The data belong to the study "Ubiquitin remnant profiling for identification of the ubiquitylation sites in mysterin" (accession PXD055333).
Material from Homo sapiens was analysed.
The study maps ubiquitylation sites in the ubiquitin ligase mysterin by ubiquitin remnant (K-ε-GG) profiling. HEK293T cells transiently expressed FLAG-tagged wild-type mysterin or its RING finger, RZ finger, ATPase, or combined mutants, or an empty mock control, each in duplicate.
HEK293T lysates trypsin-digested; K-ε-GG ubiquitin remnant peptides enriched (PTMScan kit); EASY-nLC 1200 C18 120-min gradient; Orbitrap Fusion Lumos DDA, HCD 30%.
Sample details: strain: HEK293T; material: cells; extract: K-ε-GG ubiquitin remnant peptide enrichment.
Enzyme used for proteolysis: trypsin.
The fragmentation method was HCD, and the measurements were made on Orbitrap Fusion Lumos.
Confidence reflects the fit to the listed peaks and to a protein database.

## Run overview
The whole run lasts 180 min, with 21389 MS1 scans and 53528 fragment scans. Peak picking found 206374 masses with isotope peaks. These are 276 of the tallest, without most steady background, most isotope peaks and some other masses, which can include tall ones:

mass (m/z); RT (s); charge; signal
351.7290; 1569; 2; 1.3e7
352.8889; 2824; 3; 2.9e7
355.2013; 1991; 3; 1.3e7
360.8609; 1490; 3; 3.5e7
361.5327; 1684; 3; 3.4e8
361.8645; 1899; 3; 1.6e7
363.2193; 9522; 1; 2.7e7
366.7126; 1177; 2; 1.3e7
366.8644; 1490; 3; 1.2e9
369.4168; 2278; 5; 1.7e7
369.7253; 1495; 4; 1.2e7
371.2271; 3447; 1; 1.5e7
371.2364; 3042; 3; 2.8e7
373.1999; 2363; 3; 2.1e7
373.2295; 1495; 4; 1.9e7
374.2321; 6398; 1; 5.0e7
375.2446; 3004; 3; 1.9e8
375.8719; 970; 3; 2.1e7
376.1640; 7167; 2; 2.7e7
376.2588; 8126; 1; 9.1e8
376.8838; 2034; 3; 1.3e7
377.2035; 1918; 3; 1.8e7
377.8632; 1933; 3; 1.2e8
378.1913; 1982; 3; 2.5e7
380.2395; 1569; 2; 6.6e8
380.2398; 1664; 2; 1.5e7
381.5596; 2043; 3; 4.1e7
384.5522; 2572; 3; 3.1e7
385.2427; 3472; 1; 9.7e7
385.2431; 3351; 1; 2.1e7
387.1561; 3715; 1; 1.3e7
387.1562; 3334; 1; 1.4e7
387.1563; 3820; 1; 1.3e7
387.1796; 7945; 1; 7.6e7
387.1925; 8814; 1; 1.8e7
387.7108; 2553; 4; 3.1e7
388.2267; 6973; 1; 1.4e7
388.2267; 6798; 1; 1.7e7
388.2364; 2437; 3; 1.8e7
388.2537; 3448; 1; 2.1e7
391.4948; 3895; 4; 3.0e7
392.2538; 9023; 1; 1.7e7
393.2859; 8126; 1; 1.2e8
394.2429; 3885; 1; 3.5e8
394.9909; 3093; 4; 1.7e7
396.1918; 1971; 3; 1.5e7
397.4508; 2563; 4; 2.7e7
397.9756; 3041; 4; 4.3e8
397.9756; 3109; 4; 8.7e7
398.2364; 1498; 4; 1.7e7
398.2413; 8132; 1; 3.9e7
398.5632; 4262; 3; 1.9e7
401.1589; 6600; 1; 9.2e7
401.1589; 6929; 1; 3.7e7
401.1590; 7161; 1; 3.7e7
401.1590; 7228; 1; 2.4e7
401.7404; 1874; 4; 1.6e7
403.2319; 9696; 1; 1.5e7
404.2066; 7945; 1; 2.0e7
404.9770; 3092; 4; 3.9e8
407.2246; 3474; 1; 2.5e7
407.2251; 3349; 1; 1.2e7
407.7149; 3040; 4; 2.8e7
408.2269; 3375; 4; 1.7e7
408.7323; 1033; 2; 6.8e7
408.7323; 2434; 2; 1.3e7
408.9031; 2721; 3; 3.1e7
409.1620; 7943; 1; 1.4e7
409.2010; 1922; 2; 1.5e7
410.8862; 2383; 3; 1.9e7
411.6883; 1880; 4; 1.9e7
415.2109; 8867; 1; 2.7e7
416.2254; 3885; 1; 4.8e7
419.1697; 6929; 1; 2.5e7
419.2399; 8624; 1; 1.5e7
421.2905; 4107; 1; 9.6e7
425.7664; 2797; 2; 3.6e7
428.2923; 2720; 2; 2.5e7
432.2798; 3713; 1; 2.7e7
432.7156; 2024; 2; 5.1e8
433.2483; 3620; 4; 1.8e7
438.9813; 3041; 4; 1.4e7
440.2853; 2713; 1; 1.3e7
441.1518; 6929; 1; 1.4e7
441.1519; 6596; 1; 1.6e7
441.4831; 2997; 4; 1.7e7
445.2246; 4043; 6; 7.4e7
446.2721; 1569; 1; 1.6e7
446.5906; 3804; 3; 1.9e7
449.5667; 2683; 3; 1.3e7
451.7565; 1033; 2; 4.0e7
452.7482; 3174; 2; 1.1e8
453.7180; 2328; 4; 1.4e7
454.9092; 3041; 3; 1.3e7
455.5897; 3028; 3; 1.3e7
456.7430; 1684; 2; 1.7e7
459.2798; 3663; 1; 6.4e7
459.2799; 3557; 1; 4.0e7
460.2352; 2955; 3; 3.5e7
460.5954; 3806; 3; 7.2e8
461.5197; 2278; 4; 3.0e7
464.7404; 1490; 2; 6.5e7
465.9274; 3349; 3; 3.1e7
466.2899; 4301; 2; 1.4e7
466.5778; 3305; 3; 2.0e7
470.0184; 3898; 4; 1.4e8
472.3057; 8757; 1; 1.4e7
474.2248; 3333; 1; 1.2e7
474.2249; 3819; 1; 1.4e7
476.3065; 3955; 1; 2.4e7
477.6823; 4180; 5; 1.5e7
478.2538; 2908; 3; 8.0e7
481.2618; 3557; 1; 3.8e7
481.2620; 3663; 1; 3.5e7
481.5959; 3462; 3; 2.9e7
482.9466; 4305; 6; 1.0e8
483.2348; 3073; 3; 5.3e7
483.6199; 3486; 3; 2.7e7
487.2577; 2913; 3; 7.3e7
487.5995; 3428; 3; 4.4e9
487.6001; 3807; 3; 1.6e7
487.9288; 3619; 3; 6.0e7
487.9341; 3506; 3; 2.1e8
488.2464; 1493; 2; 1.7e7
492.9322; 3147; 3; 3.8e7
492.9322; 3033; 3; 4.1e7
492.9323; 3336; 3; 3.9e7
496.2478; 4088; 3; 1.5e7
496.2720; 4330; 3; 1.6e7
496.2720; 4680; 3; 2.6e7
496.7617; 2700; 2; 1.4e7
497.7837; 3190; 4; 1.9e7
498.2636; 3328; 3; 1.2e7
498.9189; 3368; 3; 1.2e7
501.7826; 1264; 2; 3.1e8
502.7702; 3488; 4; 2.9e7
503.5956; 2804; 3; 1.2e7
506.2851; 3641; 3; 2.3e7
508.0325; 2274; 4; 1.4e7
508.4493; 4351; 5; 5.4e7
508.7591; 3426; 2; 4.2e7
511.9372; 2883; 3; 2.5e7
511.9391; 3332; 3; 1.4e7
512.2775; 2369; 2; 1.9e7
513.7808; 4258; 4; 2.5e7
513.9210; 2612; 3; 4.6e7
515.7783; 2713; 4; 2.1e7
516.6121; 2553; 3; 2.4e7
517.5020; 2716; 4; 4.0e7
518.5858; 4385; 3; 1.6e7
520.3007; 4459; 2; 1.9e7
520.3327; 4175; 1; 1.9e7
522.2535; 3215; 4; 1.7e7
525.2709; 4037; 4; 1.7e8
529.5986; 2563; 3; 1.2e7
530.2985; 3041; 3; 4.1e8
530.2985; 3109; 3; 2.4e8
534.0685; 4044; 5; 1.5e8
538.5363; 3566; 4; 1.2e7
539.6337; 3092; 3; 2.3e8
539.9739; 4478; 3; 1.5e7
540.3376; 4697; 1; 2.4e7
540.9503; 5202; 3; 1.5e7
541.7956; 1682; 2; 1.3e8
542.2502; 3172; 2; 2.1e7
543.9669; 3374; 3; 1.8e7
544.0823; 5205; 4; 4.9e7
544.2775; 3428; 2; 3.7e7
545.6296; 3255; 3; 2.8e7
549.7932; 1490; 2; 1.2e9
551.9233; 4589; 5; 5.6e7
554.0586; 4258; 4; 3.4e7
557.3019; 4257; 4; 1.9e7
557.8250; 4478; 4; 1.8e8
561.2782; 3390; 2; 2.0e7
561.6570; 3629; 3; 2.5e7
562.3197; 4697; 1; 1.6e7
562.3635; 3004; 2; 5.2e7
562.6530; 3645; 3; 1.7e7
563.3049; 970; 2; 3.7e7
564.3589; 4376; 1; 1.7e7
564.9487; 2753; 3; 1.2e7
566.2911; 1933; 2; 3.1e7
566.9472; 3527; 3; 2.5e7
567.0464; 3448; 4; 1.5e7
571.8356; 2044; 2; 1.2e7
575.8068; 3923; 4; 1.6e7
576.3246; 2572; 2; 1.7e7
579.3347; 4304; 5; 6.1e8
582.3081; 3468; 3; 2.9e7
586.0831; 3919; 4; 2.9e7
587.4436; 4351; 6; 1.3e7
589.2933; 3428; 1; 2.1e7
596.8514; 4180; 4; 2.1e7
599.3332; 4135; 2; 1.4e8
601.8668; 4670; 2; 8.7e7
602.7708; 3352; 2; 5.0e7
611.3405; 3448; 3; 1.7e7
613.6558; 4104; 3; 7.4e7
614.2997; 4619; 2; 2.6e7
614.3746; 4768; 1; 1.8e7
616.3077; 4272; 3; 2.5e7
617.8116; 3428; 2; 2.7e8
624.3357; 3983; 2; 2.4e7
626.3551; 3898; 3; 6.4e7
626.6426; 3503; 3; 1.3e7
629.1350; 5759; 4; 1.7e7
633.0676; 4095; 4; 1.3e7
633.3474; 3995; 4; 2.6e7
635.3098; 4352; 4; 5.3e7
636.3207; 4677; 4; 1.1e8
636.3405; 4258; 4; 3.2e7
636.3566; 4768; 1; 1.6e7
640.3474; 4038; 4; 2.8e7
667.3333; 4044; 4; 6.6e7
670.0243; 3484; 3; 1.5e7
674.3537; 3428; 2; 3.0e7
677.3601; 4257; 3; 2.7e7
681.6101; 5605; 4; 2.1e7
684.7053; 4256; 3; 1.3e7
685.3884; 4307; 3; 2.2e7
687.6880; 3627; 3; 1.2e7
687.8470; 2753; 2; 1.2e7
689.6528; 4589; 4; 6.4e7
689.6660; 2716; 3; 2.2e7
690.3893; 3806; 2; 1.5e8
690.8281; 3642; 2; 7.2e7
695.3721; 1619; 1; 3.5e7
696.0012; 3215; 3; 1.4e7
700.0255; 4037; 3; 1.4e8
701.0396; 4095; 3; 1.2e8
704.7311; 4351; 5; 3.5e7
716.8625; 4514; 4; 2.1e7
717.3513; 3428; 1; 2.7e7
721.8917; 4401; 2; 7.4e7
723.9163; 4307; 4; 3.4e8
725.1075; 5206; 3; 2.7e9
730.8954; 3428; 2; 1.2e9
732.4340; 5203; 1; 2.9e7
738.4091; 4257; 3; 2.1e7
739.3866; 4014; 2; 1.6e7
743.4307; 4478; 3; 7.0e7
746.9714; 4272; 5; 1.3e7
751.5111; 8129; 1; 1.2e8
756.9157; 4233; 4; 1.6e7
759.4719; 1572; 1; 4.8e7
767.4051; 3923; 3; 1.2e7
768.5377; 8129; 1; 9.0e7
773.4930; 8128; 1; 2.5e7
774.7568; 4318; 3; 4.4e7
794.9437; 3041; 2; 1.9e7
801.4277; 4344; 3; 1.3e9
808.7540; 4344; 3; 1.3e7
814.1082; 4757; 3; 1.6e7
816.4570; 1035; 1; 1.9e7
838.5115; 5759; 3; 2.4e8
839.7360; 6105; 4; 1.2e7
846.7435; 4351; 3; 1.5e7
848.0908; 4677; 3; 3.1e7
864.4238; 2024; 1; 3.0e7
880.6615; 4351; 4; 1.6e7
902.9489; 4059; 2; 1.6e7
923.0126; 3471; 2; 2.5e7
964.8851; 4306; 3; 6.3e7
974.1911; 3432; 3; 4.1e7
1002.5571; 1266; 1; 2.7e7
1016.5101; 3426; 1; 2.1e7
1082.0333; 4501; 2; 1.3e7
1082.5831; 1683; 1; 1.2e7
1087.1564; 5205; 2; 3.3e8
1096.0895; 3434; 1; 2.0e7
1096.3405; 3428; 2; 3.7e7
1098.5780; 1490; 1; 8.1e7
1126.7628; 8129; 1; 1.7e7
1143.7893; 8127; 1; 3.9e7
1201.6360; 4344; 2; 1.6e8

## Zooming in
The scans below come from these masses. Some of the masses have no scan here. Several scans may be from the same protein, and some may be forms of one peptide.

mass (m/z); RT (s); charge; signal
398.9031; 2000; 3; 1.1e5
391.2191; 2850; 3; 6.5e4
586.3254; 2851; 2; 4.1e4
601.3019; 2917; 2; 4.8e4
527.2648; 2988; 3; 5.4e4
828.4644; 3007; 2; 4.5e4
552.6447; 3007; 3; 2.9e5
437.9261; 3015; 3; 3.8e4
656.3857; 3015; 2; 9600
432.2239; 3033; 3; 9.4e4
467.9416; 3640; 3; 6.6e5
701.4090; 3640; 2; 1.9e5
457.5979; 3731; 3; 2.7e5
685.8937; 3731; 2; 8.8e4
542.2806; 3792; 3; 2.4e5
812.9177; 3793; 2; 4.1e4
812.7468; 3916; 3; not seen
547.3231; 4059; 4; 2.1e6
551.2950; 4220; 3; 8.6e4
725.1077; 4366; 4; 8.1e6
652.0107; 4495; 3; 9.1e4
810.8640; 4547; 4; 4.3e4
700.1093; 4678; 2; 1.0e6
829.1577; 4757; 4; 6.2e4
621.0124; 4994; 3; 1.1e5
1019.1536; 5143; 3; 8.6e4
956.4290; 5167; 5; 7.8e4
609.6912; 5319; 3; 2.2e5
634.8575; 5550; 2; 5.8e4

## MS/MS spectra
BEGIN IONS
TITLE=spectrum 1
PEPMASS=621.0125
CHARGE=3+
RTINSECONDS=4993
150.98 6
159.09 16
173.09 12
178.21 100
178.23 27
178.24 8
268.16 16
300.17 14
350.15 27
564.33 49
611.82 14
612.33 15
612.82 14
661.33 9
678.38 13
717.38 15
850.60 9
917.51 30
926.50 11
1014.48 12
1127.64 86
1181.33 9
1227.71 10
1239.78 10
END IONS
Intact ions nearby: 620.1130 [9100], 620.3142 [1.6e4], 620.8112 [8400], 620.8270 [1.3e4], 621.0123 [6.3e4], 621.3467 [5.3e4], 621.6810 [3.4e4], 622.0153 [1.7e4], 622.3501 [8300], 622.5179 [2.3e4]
Ions assigned: 1127.64 (y9) | 564.33 (y9^2) | 917.51 (y7) | 350.15 (int(WY)) | 159.09 (W immonium) | 268.16 (b3-H2O) | 717.38 (y5) | 300.17 (int(LW)) | 173.09 (b2) | 926.50 (b8-H2O)
Match: ATLWYVPLSLK(gg)NVDK, probability 0.65 / ATLWYVPLSLKNVDK(gg), probability 0.20
Same sequence; the site is what is uncertain.

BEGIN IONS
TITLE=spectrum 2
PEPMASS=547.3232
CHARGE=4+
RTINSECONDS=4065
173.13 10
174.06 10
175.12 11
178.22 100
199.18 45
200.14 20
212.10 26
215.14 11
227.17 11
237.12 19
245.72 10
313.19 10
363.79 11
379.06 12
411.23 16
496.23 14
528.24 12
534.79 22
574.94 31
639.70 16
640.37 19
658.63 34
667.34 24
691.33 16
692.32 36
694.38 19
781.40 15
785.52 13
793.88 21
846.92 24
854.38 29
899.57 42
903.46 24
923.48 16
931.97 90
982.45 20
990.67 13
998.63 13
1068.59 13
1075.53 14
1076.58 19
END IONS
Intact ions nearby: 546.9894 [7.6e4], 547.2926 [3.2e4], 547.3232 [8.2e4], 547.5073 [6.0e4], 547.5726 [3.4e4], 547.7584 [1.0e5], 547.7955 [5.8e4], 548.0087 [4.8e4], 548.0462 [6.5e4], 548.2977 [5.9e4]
Ions assigned: no assignments
Match: none found

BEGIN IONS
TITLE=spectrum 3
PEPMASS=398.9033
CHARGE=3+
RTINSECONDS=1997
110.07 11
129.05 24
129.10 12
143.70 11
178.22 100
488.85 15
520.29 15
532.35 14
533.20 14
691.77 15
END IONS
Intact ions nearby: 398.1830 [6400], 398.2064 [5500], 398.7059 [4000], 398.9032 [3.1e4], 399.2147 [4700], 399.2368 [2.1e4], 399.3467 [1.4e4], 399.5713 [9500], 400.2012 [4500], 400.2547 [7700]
Ions assigned: no assignments
Match: no confident match

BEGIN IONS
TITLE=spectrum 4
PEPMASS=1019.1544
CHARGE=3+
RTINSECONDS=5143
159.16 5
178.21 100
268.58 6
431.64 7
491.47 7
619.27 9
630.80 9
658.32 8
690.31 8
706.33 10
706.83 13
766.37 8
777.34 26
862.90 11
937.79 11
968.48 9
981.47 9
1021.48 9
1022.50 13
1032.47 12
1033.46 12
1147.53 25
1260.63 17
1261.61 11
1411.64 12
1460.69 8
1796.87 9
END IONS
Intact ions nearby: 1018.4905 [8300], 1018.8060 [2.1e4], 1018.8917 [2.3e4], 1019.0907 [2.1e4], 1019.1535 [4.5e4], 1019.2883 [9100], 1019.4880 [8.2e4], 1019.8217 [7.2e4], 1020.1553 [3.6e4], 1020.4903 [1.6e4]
Ions assigned: 777.34 (y7) | 1147.53 (y9) | 1260.63 (y10) | 706.83 (b12^2 iso1) | 1022.50 (b9-NH3) | 1411.64 (b12) | 862.90 (b15^2) | 706.33 (b12^2) | 630.80 (y10^2) | 619.27 (y5) | 968.48 (b8) | 1021.48 (b9-H2O) | 1460.69 (y12) | 690.31 (y6) | 766.37 (y13^2)
Match: EDVRPEEIADQELAEALQK(gg)SAEDAER, probability 0.90

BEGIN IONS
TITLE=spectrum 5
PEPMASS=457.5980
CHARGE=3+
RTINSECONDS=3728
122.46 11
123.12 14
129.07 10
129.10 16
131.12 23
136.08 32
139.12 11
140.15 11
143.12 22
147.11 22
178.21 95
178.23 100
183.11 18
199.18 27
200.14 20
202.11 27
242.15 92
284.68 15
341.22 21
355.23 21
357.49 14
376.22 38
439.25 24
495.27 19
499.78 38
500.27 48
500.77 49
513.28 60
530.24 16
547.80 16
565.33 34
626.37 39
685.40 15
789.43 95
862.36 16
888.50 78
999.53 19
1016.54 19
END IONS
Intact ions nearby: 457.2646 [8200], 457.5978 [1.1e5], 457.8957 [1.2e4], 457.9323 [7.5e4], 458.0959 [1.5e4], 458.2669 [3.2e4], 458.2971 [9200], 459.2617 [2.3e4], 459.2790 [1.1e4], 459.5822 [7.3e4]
Ions assigned: 789.43 (y6) | 242.15 (b3) | 888.50 (y7) | 513.28 (y4) | 500.77 (y8-NH3^2 iso1) | 500.27 (y8-NH3^2) | 626.37 (y5) | 499.78 (y8-H2O^2) | 376.22 (y3) | 565.33 (y9^2) | 136.08 (Y immonium) | 147.11 (y1) | 341.22 (int(LQV)) | 355.23 (b4) | 999.53 (y8-NH3) | 1016.54 (y8) | 495.27 (y4-H2O) | 129.10 (y1-H2O) | 129.07 (b2)
Match: AGLLQVYIHTQK, probability 0.99

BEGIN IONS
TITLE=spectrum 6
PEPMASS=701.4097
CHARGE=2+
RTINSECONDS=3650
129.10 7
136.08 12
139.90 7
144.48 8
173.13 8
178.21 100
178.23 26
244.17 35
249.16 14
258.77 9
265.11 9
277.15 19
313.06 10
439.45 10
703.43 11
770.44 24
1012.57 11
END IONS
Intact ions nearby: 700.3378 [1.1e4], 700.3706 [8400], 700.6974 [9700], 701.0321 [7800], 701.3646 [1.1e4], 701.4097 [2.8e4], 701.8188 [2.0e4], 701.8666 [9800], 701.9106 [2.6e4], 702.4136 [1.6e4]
Ions assigned: 244.17 (y2) | 770.44 (y8) | 277.15 (b2) | 249.16 (a2) | 136.08 (Y immonium) | 1012.57 (y9) | 129.10 (y1-H2O)
Match: YLIK(gg)AGALVDPK, probability 0.90

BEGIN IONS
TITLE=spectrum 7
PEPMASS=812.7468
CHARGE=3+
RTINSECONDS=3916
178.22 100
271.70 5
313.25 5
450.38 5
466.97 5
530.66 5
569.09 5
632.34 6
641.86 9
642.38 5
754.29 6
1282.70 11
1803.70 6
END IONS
Ions assigned: 1282.70 (y11) | 641.86 (y11^2) | 632.34 (y5)
Match: TGAPQYGSYGTAPVNLNIK(gg)TGGR, probability 0.60

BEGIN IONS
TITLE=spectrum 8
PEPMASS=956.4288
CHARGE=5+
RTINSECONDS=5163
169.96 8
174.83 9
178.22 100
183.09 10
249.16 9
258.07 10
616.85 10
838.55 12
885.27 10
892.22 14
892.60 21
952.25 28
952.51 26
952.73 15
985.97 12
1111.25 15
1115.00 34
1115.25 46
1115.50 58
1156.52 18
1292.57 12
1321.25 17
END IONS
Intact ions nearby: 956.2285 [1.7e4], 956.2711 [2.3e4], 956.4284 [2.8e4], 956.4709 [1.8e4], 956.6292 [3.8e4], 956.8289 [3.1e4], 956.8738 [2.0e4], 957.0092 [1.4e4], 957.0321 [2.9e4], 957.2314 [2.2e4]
Ions assigned: no assignments
Match: none found

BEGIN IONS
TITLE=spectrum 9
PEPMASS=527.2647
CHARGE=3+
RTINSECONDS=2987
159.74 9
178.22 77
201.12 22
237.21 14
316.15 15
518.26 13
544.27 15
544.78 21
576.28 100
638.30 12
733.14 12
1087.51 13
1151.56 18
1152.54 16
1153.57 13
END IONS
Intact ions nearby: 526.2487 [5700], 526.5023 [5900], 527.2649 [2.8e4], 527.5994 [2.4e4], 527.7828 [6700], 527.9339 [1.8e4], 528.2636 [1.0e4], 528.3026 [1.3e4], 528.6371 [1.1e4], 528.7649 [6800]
Ions assigned: 576.28 (y9^2) | 201.12 (b2) | 1151.56 (y9) | 316.15 (b3)
Match: LSDIPEGK(gg)NM(ox)AFK, probability 0.85 / LSDIPEGKNM(ox)AFK(gg), probability 0.05
Same sequence; the site is what is uncertain.

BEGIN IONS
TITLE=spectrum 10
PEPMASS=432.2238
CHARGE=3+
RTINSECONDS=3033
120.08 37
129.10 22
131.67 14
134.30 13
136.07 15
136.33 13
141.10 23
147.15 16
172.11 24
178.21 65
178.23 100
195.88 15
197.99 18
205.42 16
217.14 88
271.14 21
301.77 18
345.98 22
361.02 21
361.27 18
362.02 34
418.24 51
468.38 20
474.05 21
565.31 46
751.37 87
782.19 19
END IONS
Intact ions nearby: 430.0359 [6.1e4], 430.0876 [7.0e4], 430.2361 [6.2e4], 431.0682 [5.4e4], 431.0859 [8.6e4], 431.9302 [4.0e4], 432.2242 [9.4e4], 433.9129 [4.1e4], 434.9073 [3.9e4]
Ions assigned: 217.14 (a2) | 751.37 (y7) | 418.24 (y4) | 565.31 (y5) | 120.08 (F immonium)
Match: MLGK(gg)GEFGSVR, probability 0.90

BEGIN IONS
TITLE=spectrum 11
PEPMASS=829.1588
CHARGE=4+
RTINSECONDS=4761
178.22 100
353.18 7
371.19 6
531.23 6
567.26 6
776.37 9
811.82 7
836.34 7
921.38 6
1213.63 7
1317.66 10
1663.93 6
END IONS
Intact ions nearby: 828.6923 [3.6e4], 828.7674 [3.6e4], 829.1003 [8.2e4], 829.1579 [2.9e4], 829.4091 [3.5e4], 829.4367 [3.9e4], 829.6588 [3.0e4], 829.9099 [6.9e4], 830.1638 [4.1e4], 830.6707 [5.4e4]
Ions assigned: 1213.63 (y10) | 836.34 (b9) | 567.26 (b6) | 531.23 (b11^2)
Match: SHAAEAPGDPQAAASLLAPMDVGEEPLEK(gg)AAR, probability 0.60

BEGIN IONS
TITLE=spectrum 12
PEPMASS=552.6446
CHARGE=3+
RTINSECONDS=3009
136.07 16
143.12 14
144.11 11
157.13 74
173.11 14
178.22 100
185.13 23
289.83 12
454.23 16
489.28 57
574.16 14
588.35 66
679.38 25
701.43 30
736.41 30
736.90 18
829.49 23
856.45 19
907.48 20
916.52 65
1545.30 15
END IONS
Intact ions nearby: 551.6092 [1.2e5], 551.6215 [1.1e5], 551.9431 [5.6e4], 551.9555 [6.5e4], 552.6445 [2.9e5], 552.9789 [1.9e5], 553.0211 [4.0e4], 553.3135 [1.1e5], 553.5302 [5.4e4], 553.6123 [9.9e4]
Ions assigned: 157.13 (a2) | 588.35 (y5) | 916.52 (y8) | 489.28 (y4) | 701.43 (y6) | 736.41 (y13^2) | 829.49 (y7) | 185.13 (b2)
Match: AIGNAAK(gg)SQIVTNVR, probability 0.90

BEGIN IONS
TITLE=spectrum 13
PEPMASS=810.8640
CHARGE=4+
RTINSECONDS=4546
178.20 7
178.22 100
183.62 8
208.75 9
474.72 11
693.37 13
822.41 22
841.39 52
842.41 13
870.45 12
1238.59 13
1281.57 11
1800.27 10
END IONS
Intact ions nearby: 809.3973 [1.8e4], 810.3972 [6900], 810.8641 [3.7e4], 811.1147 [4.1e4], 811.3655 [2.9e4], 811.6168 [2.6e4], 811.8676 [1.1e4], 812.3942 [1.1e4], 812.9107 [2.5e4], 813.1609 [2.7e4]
Ions assigned: 841.39 (y12^2) | 822.41 (b6) | 693.37 (b5) | 1281.57 (b10)
Match: FREFLESQEDYDPC(cam)WSLQEK(gg)YNSR, probability 0.60

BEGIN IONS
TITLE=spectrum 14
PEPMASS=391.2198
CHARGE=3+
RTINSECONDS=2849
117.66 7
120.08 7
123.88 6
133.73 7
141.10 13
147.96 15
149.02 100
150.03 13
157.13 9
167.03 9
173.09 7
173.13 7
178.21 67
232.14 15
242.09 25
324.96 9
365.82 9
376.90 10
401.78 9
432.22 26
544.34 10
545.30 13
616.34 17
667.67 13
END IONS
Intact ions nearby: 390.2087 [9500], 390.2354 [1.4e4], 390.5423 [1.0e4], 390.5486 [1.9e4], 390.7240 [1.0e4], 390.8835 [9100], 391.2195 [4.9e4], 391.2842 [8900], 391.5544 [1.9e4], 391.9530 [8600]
Ions assigned: 432.22 (y4) | 616.34 (y6) | 232.14 (y2) | 545.30 (y5)
Match: DK(gg)VVALAEGR, probability 0.90

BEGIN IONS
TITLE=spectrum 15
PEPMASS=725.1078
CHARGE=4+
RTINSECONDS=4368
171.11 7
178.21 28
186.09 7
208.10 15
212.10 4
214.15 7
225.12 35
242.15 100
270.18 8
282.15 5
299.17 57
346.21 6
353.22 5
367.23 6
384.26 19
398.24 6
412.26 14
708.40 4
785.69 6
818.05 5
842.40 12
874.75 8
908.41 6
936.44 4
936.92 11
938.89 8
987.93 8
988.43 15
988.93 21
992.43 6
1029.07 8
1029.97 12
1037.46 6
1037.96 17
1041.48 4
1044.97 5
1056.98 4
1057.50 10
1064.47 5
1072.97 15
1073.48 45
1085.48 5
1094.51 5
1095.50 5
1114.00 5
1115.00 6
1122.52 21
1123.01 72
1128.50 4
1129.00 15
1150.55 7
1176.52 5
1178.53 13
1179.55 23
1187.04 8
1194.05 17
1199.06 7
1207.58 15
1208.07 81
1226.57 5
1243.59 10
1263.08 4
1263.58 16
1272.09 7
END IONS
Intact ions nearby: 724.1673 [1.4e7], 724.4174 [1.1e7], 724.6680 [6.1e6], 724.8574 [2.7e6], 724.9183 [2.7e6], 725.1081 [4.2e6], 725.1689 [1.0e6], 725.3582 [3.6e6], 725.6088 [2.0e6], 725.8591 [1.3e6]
Ions assigned: no assignments
Match: unknown

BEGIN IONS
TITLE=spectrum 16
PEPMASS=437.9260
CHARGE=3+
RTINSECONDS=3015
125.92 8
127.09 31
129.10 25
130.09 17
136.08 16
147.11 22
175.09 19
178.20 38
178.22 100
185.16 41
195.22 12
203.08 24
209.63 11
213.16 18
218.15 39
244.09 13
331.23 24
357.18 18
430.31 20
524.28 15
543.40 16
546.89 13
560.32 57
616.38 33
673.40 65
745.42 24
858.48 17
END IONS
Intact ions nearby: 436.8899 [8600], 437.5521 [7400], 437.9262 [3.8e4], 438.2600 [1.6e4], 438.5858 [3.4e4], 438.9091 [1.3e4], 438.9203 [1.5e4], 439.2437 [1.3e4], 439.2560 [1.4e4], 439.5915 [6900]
Ions assigned: 218.15 (y2) | 129.10 (y1-H2O) | 331.23 (y3) | 147.11 (y1) | 430.31 (y4) | 130.09 (y1-NH3) | 543.40 (y5)
Match: LSK(gg)DPNIVIAK, probability 0.95

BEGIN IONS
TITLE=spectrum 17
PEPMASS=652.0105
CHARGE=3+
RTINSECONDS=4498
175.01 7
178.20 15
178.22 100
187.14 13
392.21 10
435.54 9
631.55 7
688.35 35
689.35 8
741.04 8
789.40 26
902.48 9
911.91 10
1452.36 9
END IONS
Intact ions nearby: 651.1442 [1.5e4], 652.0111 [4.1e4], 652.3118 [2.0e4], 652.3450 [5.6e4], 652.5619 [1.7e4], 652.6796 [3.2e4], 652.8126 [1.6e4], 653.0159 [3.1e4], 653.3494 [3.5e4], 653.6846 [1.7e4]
Ions assigned: 688.35 (y6) | 789.40 (y7) | 902.48 (y8)
Match: LGTVYEK(gg)FITPEDLSK, probability 0.60

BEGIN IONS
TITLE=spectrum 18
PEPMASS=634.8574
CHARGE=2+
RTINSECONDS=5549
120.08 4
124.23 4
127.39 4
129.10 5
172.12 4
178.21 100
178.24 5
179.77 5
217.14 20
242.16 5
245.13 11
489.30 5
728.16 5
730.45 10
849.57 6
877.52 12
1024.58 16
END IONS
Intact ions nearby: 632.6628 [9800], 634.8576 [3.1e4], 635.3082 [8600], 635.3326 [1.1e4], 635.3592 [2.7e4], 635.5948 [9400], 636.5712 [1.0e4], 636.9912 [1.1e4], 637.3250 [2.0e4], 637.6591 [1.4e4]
Ions assigned: 217.14 (a2) | 1024.58 (y8) | 877.52 (y7) | 245.13 (b2) | 730.45 (y6) | 489.30 (y4) | 129.10 (y1-H2O) | 120.08 (F immonium)
Match: MLFFLQLTQK, probability 0.90

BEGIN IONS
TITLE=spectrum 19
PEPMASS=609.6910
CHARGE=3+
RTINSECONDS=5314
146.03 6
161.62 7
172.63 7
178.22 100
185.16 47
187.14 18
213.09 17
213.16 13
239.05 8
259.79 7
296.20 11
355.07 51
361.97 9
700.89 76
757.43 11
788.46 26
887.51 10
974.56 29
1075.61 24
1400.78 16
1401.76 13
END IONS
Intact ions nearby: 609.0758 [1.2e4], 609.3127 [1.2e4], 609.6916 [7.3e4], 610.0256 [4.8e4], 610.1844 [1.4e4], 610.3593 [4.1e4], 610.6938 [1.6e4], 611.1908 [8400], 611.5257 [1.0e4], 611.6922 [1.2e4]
Ions assigned: 700.89 (y13^2) | 185.16 (a2) | 974.56 (y9) | 788.46 (y7) | 1075.61 (y10) | 213.09 (int(PD)) | 1400.78 (y13) | 213.16 (b2) | 296.20 (b3-H2O) | 757.43 (y14^2)
Match: LVTLPDITSVAK(gg)SLGAK, probability 0.80 / LVTLPDITSVAKSLGAK(gg), probability 0.10
Same sequence; the site is what is uncertain.

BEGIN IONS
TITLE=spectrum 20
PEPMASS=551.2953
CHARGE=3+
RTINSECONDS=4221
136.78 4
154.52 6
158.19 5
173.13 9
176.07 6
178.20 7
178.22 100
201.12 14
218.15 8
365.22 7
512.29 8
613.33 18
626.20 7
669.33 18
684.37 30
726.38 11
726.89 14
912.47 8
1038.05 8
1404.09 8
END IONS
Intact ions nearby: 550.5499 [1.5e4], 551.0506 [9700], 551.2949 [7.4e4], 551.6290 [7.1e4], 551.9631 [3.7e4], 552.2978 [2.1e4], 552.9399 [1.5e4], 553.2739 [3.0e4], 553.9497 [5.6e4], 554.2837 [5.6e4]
Ions assigned: 684.37 (y6) | 613.33 (y5) | 201.12 (b2) | 726.38 (y12^2) | 173.13 (a2) | 912.47 (y8) | 512.29 (y4) | 218.15 (y2) | 365.22 (y3)
Match: LSPK(gg)AEEVATFFAK, probability 0.99

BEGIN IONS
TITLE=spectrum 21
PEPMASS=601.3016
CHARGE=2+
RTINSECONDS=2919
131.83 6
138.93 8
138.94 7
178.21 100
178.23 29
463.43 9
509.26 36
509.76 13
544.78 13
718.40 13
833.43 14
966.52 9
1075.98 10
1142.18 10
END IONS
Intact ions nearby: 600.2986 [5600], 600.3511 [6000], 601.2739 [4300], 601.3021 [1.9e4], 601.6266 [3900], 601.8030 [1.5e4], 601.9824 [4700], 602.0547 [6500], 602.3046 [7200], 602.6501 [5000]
Ions assigned: 509.26 (y8^2) | 833.43 (y6) | 544.78 (y9^2) | 718.40 (y5)
Match: (ac)-AAPSDGFK(gg)PR, probability 0.90

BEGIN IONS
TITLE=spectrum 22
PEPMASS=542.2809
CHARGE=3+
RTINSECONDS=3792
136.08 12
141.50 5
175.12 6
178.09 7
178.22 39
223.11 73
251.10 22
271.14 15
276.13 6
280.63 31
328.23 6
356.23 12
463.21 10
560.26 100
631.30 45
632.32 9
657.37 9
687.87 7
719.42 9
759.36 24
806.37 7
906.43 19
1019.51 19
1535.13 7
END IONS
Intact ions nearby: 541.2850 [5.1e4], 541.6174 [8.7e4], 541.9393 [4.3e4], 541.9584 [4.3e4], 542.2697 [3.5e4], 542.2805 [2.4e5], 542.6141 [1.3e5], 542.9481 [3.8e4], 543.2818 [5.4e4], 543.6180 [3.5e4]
Ions assigned: 560.26 (y4) | 223.11 (a2) | 631.30 (y5) | 280.63 (y4^2) | 759.36 (y6) | 251.10 (b2) | 906.43 (y7) | 1019.51 (y8) | 136.08 (Y immonium) | 356.23 (int(IK(gg))) | 463.21 (y3) | 687.87 (y10^2) | 328.23 (int(IK(gg)-CO)) | 175.12 (y1)
Match: SYIK(gg)LFQAPC(cam)QR, probability 0.99

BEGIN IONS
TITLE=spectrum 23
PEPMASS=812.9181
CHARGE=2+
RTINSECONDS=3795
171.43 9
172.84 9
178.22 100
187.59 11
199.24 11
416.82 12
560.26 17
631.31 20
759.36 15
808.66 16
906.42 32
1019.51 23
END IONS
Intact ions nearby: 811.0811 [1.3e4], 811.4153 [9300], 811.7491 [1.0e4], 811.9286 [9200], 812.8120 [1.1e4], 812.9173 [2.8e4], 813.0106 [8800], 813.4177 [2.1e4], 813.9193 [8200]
The same neutral mass as scan 22, at another charge and at about the same time. Shared peaks include that scan's y4, y6, y7 and y8.
Ions assigned: 906.42 (y7) | 1019.51 (y8) | 560.26 (y4) | 759.36 (y6)
Match: SYIK(gg)LFQAPC(cam)QR, probability 0.90

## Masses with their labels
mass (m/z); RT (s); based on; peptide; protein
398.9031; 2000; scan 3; unknown; -
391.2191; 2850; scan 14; DK(gg)VVALAEGR; ARFGAP1
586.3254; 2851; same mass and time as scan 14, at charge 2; DK(gg)VVALAEGR; ARFGAP1
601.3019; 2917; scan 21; (ac)-AAPSDGFK(gg)PR; EMG1
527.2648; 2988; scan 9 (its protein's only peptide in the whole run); LSDIPEGK(gg)NM(ox)AFK (site uncertain); UQCRFS1 (or a close relative) (rests on one peptide)
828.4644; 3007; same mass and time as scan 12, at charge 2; AIGNAAK(gg)SQIVTNVR; HSPA4L
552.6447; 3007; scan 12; AIGNAAK(gg)SQIVTNVR; HSPA4L
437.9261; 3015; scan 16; LSK(gg)DPNIVIAK; PDIA3
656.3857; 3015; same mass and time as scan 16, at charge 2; LSK(gg)DPNIVIAK; PDIA3
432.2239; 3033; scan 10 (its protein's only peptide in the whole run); MLGK(gg)GEFGSVR; TYRO3 (rests on one peptide)
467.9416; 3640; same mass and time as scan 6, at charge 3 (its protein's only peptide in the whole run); YLIK(gg)AGALVDPK; EHMT1 (rests on one peptide)
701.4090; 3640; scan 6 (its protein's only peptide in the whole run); YLIK(gg)AGALVDPK; EHMT1 (rests on one peptide)
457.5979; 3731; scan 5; AGLLQVYIHTQK; EMG1
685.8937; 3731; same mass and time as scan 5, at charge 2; AGLLQVYIHTQK; EMG1
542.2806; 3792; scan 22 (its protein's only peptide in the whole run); SYIK(gg)LFQAPC(cam)QR; MED27 (rests on one peptide)
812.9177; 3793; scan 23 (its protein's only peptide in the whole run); SYIK(gg)LFQAPC(cam)QR; MED27 (rests on one peptide)
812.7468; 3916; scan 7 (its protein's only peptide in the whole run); TGAPQYGSYGTAPVNLNIK(gg)TGGR (uncertain); FIP1L1, if the peptide is right (rests on one peptide)
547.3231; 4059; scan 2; unknown; -
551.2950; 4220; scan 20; LSPK(gg)AEEVATFFAK; TOP1
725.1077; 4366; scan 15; unknown; -
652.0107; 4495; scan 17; LGTVYEK(gg)FITPEDLSK (uncertain); HSPA4L, if the peptide is right
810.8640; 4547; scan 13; FREFLESQEDYDPC(cam)WSLQEK(gg)YNSR (uncertain); ARFGAP1, if the peptide is right
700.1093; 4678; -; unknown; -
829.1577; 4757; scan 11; SHAAEAPGDPQAAASLLAPMDVGEEPLEK(gg)AAR (uncertain); ENPP1, if the peptide is right
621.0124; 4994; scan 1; ATLWYVPLSLK(gg)NVDK (site uncertain); ACOT7
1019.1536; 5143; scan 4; EDVRPEEIADQELAEALQK(gg)SAEDAER; DDI2
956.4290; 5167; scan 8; unknown; -
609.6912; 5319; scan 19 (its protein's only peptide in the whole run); LVTLPDITSVAK(gg)SLGAK (site uncertain); SDSL (rests on one peptide)
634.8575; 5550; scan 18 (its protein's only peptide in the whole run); MLFFLQLTQK; MED14 (rests on one peptide)

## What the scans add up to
- Scans 5 and 21: 2 peptides of Ribosomal RNA small subunit methyltransferase NEP1 (EMG1, Q92979). These scans cover residues 2-11 and 103-114 of its 244 residues.